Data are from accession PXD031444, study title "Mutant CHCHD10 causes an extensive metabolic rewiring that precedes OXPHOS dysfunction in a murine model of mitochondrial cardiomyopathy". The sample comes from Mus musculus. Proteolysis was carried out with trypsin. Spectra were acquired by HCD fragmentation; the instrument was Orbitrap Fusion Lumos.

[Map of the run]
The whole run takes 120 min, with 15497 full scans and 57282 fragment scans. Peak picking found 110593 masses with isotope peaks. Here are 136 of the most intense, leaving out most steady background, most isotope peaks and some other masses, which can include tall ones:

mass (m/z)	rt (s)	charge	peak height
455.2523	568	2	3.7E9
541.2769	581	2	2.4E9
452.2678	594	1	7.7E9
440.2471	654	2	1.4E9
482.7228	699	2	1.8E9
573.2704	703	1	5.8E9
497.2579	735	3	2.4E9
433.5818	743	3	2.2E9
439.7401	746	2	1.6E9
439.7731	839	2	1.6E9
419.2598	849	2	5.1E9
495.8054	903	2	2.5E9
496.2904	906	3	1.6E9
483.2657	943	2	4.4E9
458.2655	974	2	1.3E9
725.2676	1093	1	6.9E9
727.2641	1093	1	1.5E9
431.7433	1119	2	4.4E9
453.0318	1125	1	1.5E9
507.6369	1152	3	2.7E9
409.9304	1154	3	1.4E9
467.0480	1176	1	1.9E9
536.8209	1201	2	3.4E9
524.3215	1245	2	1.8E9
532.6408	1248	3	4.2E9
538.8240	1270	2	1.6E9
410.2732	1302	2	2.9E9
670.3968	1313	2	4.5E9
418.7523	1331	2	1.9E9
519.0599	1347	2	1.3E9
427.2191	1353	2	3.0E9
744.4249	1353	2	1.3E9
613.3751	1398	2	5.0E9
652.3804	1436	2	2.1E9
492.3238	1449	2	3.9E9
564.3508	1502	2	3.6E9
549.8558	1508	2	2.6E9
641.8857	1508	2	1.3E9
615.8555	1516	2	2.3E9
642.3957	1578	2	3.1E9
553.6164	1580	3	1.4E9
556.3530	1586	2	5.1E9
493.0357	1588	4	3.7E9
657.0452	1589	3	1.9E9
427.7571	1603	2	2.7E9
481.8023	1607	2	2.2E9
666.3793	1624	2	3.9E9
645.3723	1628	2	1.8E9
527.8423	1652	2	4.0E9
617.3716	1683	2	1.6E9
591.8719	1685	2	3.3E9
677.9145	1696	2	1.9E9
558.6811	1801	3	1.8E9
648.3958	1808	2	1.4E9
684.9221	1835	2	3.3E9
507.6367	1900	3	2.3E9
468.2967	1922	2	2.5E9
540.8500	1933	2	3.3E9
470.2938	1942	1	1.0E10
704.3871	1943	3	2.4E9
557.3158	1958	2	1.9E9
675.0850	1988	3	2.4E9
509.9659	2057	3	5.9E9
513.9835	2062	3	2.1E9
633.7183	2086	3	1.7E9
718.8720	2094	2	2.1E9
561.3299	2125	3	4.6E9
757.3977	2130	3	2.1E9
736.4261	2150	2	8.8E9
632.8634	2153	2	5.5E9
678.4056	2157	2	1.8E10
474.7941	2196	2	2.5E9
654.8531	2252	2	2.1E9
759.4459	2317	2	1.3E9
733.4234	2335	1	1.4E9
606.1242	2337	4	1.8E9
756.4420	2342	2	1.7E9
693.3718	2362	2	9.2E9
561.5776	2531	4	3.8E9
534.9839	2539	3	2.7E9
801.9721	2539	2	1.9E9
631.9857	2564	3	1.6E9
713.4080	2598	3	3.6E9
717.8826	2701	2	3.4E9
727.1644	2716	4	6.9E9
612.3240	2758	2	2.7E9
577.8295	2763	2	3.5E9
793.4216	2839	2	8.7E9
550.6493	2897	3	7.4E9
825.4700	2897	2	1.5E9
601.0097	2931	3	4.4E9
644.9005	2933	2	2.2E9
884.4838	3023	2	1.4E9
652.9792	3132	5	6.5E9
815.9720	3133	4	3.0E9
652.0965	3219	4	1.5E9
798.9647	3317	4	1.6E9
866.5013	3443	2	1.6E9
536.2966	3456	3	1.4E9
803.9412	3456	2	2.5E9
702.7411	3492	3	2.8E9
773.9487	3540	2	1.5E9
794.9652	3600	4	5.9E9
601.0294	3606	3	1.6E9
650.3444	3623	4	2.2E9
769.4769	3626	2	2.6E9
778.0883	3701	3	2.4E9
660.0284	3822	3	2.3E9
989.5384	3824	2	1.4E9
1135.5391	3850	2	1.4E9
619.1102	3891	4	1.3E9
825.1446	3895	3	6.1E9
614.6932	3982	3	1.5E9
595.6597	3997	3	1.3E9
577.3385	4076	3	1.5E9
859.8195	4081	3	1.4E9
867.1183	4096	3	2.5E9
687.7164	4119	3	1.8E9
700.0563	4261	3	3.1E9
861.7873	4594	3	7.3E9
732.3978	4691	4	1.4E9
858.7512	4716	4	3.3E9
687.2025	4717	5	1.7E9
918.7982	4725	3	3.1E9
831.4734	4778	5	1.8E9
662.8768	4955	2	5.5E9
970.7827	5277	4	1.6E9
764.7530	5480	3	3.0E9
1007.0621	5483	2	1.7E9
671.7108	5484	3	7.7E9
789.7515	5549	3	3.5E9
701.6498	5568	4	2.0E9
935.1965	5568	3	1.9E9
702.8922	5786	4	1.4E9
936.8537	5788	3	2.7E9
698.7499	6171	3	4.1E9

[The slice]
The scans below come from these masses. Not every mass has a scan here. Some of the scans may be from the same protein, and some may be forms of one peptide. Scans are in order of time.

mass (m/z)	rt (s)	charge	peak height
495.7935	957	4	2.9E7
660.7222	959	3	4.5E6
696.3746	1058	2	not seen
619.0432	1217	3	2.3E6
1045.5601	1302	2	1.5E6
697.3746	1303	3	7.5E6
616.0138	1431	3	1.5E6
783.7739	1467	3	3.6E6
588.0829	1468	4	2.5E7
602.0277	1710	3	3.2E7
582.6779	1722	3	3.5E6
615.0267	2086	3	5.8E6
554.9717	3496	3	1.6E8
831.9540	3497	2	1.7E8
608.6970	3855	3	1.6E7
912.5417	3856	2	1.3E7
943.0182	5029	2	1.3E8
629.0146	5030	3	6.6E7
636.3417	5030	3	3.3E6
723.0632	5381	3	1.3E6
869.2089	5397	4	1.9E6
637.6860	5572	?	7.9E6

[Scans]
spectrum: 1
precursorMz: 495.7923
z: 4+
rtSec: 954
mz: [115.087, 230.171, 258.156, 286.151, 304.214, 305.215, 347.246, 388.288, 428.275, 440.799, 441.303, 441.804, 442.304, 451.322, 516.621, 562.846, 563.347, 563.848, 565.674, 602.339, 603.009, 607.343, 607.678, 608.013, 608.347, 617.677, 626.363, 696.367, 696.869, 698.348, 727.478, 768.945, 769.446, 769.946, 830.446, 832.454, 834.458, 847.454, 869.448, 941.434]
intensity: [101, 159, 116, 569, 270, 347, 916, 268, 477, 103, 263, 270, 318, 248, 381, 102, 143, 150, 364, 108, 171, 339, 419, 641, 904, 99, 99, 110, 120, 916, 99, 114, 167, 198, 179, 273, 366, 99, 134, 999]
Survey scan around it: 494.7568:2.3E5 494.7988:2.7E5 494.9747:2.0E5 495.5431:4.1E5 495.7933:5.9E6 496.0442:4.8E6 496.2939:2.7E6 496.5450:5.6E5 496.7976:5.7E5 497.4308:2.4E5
Annotation:
m/z 258.156: a2
m/z 286.151: b2
m/z 304.214: y2^2
m/z 305.215: tag ion
m/z 347.246: y3^3
m/z 428.275: y5^3
m/z 451.322: y1
m/z 565.674: y9^3
m/z 698.348: b6
m/z 941.434: b8
Candidates: {"[Acetyl]-SRPLSDQDK[TMTpro]RK[TMTpro]": "highly likely"}
From: Glycogen phosphorylase, muscle form (Pygm, Q9WUB3)

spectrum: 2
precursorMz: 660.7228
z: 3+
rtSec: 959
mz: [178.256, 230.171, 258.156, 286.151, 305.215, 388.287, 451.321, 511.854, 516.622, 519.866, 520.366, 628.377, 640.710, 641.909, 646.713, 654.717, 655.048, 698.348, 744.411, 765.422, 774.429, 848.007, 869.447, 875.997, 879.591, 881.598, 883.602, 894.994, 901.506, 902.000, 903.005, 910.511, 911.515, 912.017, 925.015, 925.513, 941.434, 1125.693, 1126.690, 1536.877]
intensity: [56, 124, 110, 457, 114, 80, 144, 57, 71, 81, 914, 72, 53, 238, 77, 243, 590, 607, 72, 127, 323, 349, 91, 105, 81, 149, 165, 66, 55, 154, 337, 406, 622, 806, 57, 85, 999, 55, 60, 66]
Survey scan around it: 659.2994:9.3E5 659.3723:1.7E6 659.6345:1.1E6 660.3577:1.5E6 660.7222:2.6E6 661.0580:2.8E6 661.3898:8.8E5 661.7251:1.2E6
The same neutral mass as scan 1, in a different charge state and at about the same time. Recurring here: scan 1's b2, b6, b8 and y1.
Annotation:
m/z 258.156: a2
m/z 286.151: b2
m/z 305.215: tag ion
m/z 451.321: y1
m/z 511.854: y3-17^2
m/z 520.366: y3^2
m/z 641.909: y5^2
m/z 654.717: prec-18^3
m/z 655.048: prec-17^3
m/z 698.348: b6
m/z 765.422: b10^2
m/z 848.007: y9^2
m/z 941.434: b8
Candidates: {"[Acetyl]-SRPLSDQDK[TMTpro]RK[TMTpro]": "highly likely"}
From: Glycogen phosphorylase, muscle form (Pygm, Q9WUB3)

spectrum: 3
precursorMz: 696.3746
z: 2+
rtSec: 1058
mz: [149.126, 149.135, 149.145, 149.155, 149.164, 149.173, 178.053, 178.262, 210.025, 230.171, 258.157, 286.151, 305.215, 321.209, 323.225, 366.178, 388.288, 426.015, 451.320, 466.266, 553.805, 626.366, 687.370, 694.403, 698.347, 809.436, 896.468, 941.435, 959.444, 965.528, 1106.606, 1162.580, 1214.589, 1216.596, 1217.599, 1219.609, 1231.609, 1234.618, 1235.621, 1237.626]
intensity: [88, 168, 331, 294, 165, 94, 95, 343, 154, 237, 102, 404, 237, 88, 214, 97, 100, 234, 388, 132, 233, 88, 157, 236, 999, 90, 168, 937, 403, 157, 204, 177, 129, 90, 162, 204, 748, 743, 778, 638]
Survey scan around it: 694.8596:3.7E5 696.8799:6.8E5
Against scan 1, the neutral mass is about 588.41 Da lighter. Recurring here: that scan's b2, b6, b8 and y1.
Annotation:
m/z 258.157: a2
m/z 286.151: b2
m/z 305.215: tag ion
m/z 366.178: b3-17
m/z 451.320: y1
m/z 553.805: y7^2
m/z 687.370: prec-18^2
m/z 694.403: y3
m/z 698.347: b6
m/z 809.436: y4
m/z 896.468: y5
m/z 941.435: b8
m/z 1106.606: y7
Candidates: {"[Acetyl]-SRPLSDQDK[TMTpro]": "almost certain"}
From: Glycogen phosphorylase, muscle form (Pygm, Q9WUB3)

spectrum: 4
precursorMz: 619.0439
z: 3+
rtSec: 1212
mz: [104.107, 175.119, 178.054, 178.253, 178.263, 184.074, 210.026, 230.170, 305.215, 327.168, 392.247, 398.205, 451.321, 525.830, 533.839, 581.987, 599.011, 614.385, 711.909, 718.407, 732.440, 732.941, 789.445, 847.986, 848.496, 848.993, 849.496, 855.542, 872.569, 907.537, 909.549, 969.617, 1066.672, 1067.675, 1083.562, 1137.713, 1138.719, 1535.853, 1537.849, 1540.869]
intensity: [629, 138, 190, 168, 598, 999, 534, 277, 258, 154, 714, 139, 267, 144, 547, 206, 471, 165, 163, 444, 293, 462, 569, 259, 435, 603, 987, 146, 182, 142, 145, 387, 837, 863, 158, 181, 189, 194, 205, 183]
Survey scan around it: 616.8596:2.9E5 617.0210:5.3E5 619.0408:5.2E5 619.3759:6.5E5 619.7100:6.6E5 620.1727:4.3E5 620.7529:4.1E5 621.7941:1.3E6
Annotation:
m/z 305.215: tag ion
m/z 327.168: PTQ internal
m/z 392.247: b1
m/z 398.205: PTQA internal
m/z 451.321: y1
m/z 533.839: y7^2
m/z 718.407: b4
m/z 732.440: y11^2
m/z 732.941: y11^2 M+1
m/z 789.445: b5
m/z 855.542: y5-17
m/z 872.569: y5
m/z 969.617: y6
m/z 1066.672: y7
m/z 1067.675: y7 M+1
m/z 1137.713: y8
m/z 1138.719: y8 M+1
Candidates: {"[TMTpro]-SPTQAPPPPARK[TMTpro]": "almost certain"}
From: Sorbin and SH3 domain containing 2 (Sorbs2, D3Z0N2)

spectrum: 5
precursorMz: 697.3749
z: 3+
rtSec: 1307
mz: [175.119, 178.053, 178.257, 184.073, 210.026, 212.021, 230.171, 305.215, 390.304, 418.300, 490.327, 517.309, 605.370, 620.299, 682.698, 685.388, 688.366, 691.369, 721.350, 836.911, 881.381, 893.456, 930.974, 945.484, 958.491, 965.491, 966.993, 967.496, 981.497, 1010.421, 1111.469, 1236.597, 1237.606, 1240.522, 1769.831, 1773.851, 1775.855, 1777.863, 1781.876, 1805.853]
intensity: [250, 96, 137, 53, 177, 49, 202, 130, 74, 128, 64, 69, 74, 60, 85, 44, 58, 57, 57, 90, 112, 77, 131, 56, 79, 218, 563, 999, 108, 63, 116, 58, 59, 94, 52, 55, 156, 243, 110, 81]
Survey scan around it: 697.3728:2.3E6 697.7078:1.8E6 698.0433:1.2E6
Annotation:
m/z 175.119: y1
m/z 305.215: tag ion
m/z 390.304: a1
m/z 418.300: b1
m/z 490.327: b3^2
m/z 605.370: b5^2
m/z 620.299: y5
m/z 685.388: b6^2
m/z 691.369: prec-18^3
m/z 721.350: y6
m/z 836.911: y11^2
m/z 881.381: y7
m/z 958.491: b11^2
m/z 1010.421: y8
m/z 1111.469: y9
m/z 1240.522: y10
Candidates: {"[TMTpro]-IK[TMTpro]ETEC[Carbamidomethyl]TSTQER": "almost certain"}
From: Neutrophilic granule protein (Ngp, O08692)

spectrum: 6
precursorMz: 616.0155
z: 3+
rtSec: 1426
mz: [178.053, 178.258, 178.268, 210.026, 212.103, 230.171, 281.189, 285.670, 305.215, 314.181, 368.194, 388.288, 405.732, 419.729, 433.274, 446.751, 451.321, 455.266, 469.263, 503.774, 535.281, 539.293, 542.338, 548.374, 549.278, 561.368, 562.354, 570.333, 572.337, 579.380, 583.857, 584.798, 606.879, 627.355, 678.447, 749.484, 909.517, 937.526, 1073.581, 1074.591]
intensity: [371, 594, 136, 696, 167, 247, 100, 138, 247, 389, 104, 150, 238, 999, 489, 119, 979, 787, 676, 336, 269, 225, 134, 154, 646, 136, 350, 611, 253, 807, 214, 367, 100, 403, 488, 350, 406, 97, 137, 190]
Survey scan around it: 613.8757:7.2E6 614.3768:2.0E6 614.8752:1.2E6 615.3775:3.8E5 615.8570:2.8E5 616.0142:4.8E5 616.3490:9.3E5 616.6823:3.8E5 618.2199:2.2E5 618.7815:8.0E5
Annotation:
m/z 212.103: PN internal
m/z 285.670: b2^2
m/z 305.215: tag ion
m/z 314.181: b3^2
m/z 368.194: GPNV internal
m/z 419.729: b5^2
m/z 433.274: b1
m/z 446.751: y5-17^2
m/z 451.321: y1
m/z 455.266: y5^2
m/z 469.263: b6^2
m/z 542.338: a2
m/z 549.278: b7^2
m/z 561.368: y2-18
m/z 562.354: y2-17
m/z 570.333: b2
m/z 579.380: y2
m/z 584.798: b8^2
m/z 627.355: b3
m/z 678.447: y3
m/z 749.484: y4
m/z 909.517: y5
m/z 937.526: b6
Candidates: {"[TMTpro]-QHGPNVC[Carbamidomethyl]AVQK[TMTpro]": "almost certain"}
From: Transforming growth factor-beta-induced protein ig-h3 (Tgfbi, P82198)

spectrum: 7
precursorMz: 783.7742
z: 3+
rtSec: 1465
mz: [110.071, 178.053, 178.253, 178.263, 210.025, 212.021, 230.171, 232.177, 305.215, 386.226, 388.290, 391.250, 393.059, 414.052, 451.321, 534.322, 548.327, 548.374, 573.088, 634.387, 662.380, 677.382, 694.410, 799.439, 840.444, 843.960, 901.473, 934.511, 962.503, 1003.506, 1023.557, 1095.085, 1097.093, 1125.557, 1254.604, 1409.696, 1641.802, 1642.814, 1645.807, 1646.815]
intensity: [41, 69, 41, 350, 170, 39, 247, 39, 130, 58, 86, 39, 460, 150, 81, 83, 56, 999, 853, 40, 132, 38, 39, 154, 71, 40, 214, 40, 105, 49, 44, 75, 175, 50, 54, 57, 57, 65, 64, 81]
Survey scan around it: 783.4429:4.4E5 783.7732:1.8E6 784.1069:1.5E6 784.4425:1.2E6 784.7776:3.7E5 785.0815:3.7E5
Annotation:
m/z 110.071: Imm-H
m/z 305.215: tag ion
m/z 451.321: y1
m/z 534.322: b2
m/z 548.374: y2
m/z 634.387: a3
m/z 662.380: b3
m/z 677.382: EK[TMTpro]D internal
m/z 694.410: y6^2
m/z 799.439: b4
m/z 840.444: YEK[TMTpro]D internal
m/z 843.960: b8^2
m/z 901.473: b9^2
m/z 934.511: a5
m/z 962.503: b5
m/z 1125.557: b6
m/z 1254.604: b7
Candidates: {"[TMTpro]-TQQHYYEK[TMTpro]DPK[TMTpro]": "almost certain"}
From: Glycogen phosphorylase, muscle form (Pygm, Q9WUB3)

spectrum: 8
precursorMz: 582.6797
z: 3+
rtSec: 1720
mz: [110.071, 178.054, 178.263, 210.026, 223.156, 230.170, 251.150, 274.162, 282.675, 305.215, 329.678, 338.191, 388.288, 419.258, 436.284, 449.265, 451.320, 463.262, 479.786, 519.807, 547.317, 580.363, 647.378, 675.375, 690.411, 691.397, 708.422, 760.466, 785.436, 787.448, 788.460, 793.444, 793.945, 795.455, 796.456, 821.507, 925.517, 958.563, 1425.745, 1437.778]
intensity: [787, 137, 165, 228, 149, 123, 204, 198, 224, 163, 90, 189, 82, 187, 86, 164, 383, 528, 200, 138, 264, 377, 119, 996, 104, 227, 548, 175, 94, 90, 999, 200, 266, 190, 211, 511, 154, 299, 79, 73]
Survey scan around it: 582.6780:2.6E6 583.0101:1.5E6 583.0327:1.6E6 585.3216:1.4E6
Annotation:
m/z 110.071: Imm-H
m/z 223.156: IH-28 internal
m/z 251.150: IH internal
m/z 305.215: tag ion
m/z 419.258: b1
m/z 451.320: y1
m/z 463.262: b5^2
m/z 479.786: y5^2
m/z 519.807: b6^2
m/z 547.317: b2
m/z 580.363: y2
m/z 647.378: a3
m/z 675.375: b3
m/z 690.411: y3-18
m/z 691.397: y3-17
m/z 708.422: y3
m/z 760.466: a4
m/z 788.460: b4
m/z 821.507: y4
m/z 925.517: b5
m/z 958.563: y5
Candidates: {"[TMTpro]-NQQIHLQEK[TMTpro]": "almost certain"}
From: Microtubule-associated tumor suppressor candidate 2 homolog (Mtus2, Q3UHD3)

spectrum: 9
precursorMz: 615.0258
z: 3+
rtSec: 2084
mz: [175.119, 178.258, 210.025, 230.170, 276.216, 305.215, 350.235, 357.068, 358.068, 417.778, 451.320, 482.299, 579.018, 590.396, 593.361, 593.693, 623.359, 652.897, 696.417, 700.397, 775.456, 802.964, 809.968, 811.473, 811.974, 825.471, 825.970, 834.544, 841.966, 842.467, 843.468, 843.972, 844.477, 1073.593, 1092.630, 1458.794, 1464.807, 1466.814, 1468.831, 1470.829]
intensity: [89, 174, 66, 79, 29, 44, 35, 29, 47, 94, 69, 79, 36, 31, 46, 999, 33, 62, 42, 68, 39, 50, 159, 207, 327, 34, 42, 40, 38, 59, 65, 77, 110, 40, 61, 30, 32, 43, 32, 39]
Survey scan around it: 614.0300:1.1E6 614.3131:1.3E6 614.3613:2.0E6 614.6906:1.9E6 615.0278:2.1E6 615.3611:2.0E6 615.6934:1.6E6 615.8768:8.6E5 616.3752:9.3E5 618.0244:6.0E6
Annotation:
m/z 175.119: y1
m/z 305.215: tag ion
m/z 417.778: y5^2
m/z 482.299: y6^2
m/z 590.396: y2-17
m/z 593.693: prec-64^3
m/z 652.897: y9^2
m/z 696.417: y10^2
m/z 825.970: b10-18^2
m/z 834.544: y5
m/z 1092.630: y7
Candidates: {"[TMTpro]-M[Oxidation]SLVEEGAVK[TMTpro]R": "highly likely"}
From: Glycogen phosphorylase, muscle form (Pygm, Q9WUB3)

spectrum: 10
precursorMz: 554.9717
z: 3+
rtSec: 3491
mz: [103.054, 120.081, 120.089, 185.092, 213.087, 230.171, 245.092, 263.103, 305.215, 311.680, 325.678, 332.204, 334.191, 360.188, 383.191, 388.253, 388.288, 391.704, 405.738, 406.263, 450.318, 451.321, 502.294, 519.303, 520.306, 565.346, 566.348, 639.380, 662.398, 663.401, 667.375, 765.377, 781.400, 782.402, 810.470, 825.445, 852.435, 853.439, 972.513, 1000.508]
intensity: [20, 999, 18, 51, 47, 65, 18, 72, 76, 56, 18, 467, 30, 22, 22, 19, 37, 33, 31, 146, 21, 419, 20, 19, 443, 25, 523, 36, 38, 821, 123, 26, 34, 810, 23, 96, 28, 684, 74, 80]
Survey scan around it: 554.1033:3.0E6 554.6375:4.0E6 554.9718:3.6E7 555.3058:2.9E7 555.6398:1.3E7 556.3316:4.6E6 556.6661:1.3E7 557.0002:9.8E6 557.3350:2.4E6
Annotation:
m/z 120.081: Imm-F
m/z 185.092: PD-28 internal
m/z 213.087: PD internal
m/z 263.103: FD internal
m/z 305.215: tag ion
m/z 332.204: y3^2
m/z 405.738: y4^2
m/z 406.263: b1
m/z 451.321: y1
m/z 502.294: b2-18
m/z 520.306: b2
m/z 566.348: y2
m/z 639.380: a3
m/z 663.401: y3
m/z 667.375: b3
m/z 765.377: b4-17
m/z 782.402: b4
m/z 810.470: y4
m/z 825.445: a5
m/z 853.439: b5
m/z 972.513: a6
m/z 1000.508: b6
Candidates: {"[TMTpro]-TNFDAFPDK[TMTpro]": "almost certain"}
From: Glycogen phosphorylase, muscle form (Pygm, Q9WUB3)

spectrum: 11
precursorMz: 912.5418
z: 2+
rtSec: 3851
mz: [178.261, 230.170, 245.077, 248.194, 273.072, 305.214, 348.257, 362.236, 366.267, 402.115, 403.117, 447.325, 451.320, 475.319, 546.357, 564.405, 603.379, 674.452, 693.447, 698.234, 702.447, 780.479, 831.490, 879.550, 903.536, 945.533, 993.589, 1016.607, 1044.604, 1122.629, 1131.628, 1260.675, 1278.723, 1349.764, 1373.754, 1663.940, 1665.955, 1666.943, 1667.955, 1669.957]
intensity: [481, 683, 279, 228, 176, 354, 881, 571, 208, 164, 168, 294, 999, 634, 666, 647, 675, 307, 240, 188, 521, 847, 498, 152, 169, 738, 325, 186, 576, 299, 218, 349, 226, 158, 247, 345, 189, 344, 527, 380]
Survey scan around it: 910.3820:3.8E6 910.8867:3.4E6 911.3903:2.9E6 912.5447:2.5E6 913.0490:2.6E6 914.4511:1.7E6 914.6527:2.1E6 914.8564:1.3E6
Annotation:
m/z 305.214: tag ion
m/z 362.236: b1
m/z 447.325: a2
m/z 451.320: y1
m/z 475.319: b2
m/z 546.357: b3
m/z 564.405: y2
m/z 603.379: b4
m/z 674.452: a5
m/z 693.447: y3
m/z 702.447: b5
m/z 780.479: y4
m/z 831.490: b6
m/z 879.550: y5
m/z 903.536: prec-18^2
m/z 945.533: b7
m/z 993.589: y6
m/z 1016.607: a8
m/z 1044.604: b8
m/z 1122.629: y7
m/z 1131.628: b9
m/z 1260.675: b10
m/z 1278.723: y9
m/z 1349.764: y10
m/z 1373.754: b11
Candidates: {"[TMTpro]-GLAGVENVSELK[TMTpro]": "almost certain"}
From: Glycogen phosphorylase, muscle form (Pygm, Q9WUB3)

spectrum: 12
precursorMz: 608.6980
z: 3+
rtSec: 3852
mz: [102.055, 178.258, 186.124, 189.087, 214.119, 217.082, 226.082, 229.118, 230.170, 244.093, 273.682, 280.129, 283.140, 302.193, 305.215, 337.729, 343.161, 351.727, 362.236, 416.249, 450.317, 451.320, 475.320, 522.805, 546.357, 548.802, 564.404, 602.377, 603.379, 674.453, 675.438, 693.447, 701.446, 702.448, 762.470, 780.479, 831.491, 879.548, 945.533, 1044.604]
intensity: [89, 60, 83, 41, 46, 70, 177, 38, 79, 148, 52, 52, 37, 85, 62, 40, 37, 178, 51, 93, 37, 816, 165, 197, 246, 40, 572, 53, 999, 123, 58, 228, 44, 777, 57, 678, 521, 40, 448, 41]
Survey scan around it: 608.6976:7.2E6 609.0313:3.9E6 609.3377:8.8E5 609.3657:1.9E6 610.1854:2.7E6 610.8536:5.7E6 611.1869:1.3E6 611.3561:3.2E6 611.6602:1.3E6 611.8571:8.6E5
Same neutral mass as scan 11, in a different charge state and at about the same time. Shared peaks include that scan's b6, b7, b8, y1, y2, y3, y4 and y5.
Annotation:
m/z 102.055: Imm-E
m/z 186.124: NV-28 internal
m/z 189.087: SE-28 internal
m/z 214.119: NV internal
m/z 217.082: SE internal
m/z 226.082: EN-18 internal
m/z 229.118: VE internal
m/z 244.093: EN internal
m/z 305.215: tag ion
m/z 343.161: VEN internal
m/z 362.236: b1
m/z 451.320: y1
m/z 475.320: b2
m/z 546.357: b3
m/z 564.404: y2
m/z 603.379: b4
m/z 674.453: a5
m/z 675.438: y3-18
m/z 693.447: y3
m/z 702.448: b5
m/z 762.470: y4-18
m/z 780.479: y4
m/z 831.491: b6
m/z 879.548: y5
m/z 945.533: b7
m/z 1044.604: b8
Candidates: {"[TMTpro]-GLAGVENVSELK[TMTpro]": "almost certain"}
From: Glycogen phosphorylase, muscle form (Pygm, Q9WUB3)

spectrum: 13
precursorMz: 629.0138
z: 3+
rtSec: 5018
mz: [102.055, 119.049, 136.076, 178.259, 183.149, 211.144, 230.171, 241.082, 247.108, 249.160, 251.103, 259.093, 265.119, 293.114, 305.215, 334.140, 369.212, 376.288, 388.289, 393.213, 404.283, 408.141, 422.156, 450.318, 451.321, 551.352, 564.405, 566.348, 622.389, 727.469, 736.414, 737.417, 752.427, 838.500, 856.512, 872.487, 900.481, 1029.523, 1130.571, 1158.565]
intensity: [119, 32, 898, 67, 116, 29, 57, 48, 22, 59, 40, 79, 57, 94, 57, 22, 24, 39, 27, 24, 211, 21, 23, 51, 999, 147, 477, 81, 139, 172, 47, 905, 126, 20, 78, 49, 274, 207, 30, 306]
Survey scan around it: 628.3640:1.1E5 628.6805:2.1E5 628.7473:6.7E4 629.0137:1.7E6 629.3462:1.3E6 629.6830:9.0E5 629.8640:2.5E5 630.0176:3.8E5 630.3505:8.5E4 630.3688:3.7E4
Annotation:
m/z 102.055: Imm-E
m/z 136.076: Imm-Y
m/z 241.082: EE-18 internal
m/z 259.093: EE internal
m/z 265.119: YE-28 internal
m/z 293.114: YE internal
m/z 305.215: tag ion
m/z 334.140: FAD internal
m/z 376.288: a1
m/z 404.283: b1
m/z 408.141: DYE internal
m/z 422.156: YEE internal
m/z 451.321: y1
m/z 551.352: b2
m/z 564.405: y2
m/z 622.389: b3
m/z 727.469: y3
m/z 737.417: b4
m/z 838.500: y4-18
m/z 856.512: y4
m/z 872.487: a5
m/z 900.481: b5
m/z 1029.523: b6
m/z 1130.571: a7
m/z 1158.565: b7
Candidates: {"[TMTpro]-VFADYEEYIK[TMTpro]": "almost certain"}
From: Glycogen phosphorylase, muscle form (Pygm, Q9WUB3)

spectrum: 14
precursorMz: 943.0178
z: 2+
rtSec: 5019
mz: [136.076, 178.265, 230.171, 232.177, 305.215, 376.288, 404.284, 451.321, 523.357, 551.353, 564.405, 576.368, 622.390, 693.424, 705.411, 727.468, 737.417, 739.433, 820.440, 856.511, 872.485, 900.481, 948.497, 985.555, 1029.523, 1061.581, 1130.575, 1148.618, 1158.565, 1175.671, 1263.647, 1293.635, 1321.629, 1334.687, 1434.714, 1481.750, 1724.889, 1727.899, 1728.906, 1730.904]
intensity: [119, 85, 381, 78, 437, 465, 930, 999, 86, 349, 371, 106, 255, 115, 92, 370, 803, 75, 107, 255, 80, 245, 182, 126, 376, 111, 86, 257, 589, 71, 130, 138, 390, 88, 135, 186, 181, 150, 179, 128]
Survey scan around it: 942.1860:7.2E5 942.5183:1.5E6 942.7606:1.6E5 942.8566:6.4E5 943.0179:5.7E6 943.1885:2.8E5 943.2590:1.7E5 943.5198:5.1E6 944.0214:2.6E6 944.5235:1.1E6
The same neutral mass as scan 13, at another charge and at about the same time. Shared peaks include scan 13's b4, b5, b6, b7, y1, y2, y3 and y4.
Annotation:
m/z 136.076: Imm-Y
m/z 305.215: tag ion
m/z 376.288: a1
m/z 404.284: b1
m/z 451.321: y1
m/z 523.357: a2
m/z 551.353: b2
m/z 564.405: y2
m/z 622.390: b3
m/z 727.468: y3
m/z 737.417: b4
m/z 856.511: y4
m/z 872.485: a5
m/z 900.481: b5
m/z 985.555: y5
m/z 1029.523: b6
m/z 1130.575: a7
m/z 1148.618: y6
m/z 1158.565: b7
m/z 1263.647: y7
m/z 1293.635: a8
m/z 1321.629: b8
m/z 1334.687: y8
m/z 1434.714: b9
m/z 1481.750: y9
Candidates: {"[TMTpro]-VFADYEEYIK[TMTpro]": "almost certain"}
From: Glycogen phosphorylase, muscle form (Pygm, Q9WUB3)

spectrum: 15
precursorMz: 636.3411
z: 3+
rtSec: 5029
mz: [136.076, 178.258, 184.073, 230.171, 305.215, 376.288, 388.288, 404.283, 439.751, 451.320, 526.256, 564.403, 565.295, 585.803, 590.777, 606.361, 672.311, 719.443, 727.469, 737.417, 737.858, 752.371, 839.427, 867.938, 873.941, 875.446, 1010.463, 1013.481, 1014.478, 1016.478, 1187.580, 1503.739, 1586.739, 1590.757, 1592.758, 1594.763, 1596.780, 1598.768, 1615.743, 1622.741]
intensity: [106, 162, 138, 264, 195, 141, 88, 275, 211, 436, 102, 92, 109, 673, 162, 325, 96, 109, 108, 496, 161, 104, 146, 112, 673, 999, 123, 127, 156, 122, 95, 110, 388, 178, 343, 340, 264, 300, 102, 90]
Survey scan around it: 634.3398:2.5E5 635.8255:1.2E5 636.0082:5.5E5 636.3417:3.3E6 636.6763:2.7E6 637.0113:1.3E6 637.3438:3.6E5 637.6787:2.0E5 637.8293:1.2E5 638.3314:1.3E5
Compared with scan 14, the neutral mass is about 21.98 Da heavier. Recurring here: scan 14's b1, b4, y1, y2 and y3. Shifted by that mass: scan 14's y9 to 1503.739.
Annotation:
m/z 136.076: Imm-Y
m/z 305.215: tag ion
m/z 376.288: a1
m/z 404.283: b1
m/z 439.751: y4^2
m/z 451.320: y1
m/z 564.403: y2
m/z 585.803: y6^2
m/z 727.469: y3
m/z 737.417: b4
m/z 752.371: y9^2
m/z 1503.739: y9
Candidates: {"[TMTpro]-VFADYEEYIK[TMTpro] with a sodium ion in place of a proton (+21.982 Da); the site is not settled": "highly likely"}
From: Glycogen phosphorylase, muscle form (Pygm, Q9WUB3)

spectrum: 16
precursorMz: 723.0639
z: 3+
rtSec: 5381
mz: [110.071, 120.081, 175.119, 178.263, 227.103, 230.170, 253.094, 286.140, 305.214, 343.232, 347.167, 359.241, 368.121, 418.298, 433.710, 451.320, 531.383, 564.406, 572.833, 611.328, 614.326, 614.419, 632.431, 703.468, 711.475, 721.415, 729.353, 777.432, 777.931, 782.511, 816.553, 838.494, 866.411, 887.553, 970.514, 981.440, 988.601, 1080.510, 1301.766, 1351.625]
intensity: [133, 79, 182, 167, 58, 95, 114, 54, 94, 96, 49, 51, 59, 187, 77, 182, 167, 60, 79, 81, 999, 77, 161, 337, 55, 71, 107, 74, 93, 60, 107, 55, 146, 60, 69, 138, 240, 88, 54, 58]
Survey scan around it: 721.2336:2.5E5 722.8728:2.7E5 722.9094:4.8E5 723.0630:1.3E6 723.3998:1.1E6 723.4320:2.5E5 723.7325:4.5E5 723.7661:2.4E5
Annotation:
m/z 110.071: Imm-H
m/z 175.119: y1
m/z 253.094: N[Deamidated]H internal
m/z 286.140: IGD internal
m/z 305.214: tag ion
m/z 347.167: y3
m/z 368.121: N[Deamidated]HD internal
m/z 418.298: b1
m/z 433.710: y8^2
m/z 531.383: b2
m/z 614.326: y6
m/z 614.419: b3-18
m/z 632.431: b3
m/z 703.468: b4
m/z 729.353: y7
m/z 777.432: b12^2
m/z 777.931: b12^2 M+1
m/z 816.553: b5
m/z 866.411: y8
m/z 981.440: y9
m/z 988.601: b7
m/z 1080.510: y10
m/z 1301.766: b10
m/z 1351.625: y13
Candidates: {"[TMTpro]-LITAIGDVVN[Deamidated]HDPAVGDR": "almost certain"}
From: Glycogen phosphorylase, muscle form (Pygm, Q9WUB3)

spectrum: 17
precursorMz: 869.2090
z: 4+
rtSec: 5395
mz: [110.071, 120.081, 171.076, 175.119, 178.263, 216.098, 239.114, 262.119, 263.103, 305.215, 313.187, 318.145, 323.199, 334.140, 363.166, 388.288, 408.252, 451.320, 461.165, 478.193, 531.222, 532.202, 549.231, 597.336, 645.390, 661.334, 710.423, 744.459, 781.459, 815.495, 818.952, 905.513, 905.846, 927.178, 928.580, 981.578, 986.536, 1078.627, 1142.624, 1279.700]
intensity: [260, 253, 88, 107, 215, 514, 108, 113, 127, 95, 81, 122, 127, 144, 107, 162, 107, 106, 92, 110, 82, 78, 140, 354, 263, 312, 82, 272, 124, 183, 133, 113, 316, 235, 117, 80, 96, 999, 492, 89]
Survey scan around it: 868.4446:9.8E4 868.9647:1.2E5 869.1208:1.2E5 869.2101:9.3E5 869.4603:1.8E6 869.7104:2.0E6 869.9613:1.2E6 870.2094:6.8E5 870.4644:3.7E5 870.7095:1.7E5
Annotation:
m/z 110.071: Imm-H
m/z 120.081: Imm-F
m/z 175.119: y1
m/z 216.098: b2
m/z 305.215: tag ion
m/z 313.187: AIQ internal
m/z 334.140: FDA internal
m/z 363.166: b3
m/z 461.165: b4-17
m/z 478.193: b4
m/z 531.222: b5-18
m/z 532.202: b5-17
m/z 549.231: b5
m/z 597.336: y5-64
m/z 645.390: PDK[TMTpro] internal
m/z 661.334: y5
m/z 710.423: y6-64
m/z 744.459: PDK[TMTpro]V internal
m/z 781.459: y7-64
m/z 815.495: PDK[TMTpro]VA internal
m/z 928.580: PDK[TMTpro]VAI internal
m/z 981.578: y9-64
m/z 1078.627: y10-64
m/z 1142.624: y10
Candidates: {"TNFDAFPDK[TMTpro]VAIQLNDTHPSLAIPELM[Oxidation]R": "more likely than not", "TNFDAFPDK[TMTpro]VAIQLNDTHPSLAIP[Oxidation]ELMR": "less likely"}
From: Glycogen phosphorylase, muscle form (Pygm, Q9WUB3)

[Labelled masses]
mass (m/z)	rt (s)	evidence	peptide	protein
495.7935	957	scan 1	[Acetyl]-SRPLSDQDK[TMTpro]RK[TMTpro]	Pygm
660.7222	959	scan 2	[Acetyl]-SRPLSDQDK[TMTpro]RK[TMTpro]	Pygm
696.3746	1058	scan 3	[Acetyl]-SRPLSDQDK[TMTpro]	Pygm
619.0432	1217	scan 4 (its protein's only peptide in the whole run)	[TMTpro]-SPTQAPPPPARK[TMTpro]	Sorbs2 (rests on one peptide)
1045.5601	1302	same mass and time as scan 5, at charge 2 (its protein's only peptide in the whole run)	[TMTpro]-IK[TMTpro]ETEC[Carbamidomethyl]TSTQER	Ngp (rests on one peptide)
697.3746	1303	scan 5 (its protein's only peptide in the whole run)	[TMTpro]-IK[TMTpro]ETEC[Carbamidomethyl]TSTQER	Ngp (rests on one peptide)
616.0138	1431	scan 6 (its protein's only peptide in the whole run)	[TMTpro]-QHGPNVC[Carbamidomethyl]AVQK[TMTpro]	Tgfbi (rests on one peptide)
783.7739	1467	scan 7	[TMTpro]-TQQHYYEK[TMTpro]DPK[TMTpro]	Pygm
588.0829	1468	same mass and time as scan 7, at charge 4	[TMTpro]-TQQHYYEK[TMTpro]DPK[TMTpro]	Pygm
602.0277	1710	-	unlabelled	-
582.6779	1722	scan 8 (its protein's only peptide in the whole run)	[TMTpro]-NQQIHLQEK[TMTpro]	Mtus2 (rests on one peptide)
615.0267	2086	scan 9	[TMTpro]-M[Oxidation]SLVEEGAVK[TMTpro]R	Pygm
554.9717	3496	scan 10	[TMTpro]-TNFDAFPDK[TMTpro]	Pygm
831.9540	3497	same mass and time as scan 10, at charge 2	[TMTpro]-TNFDAFPDK[TMTpro]	Pygm
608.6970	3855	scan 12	[TMTpro]-GLAGVENVSELK[TMTpro]	Pygm
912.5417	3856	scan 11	[TMTpro]-GLAGVENVSELK[TMTpro]	Pygm
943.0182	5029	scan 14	[TMTpro]-VFADYEEYIK[TMTpro]	Pygm
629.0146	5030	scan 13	[TMTpro]-VFADYEEYIK[TMTpro]	Pygm
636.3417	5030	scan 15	[TMTpro]-VFADYEEYIK[TMTpro], carrying a sodium ion in place of a proton (+21.982 Da) at an undetermined site	Pygm
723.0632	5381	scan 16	[TMTpro]-LITAIGDVVN[Deamidated]HDPAVGDR	Pygm
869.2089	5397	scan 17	TNFDAFPDK[TMTpro]VAIQLNDTHPSLAIPELM[Oxidation]R (site uncertain)	Pygm
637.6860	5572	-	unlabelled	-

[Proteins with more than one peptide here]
- Scans 1, 2, 3, 7, 9, 10, 11, 12, 13, 14, 15, 16 and 17: 9 peptides of Glycogen phosphorylase, muscle form (Pygm, Q9WUB3). These scans cover residues 2-12, 18-29, 71-81, 325-352, 429-439, 623-640 and 774-783 of its 842 residues.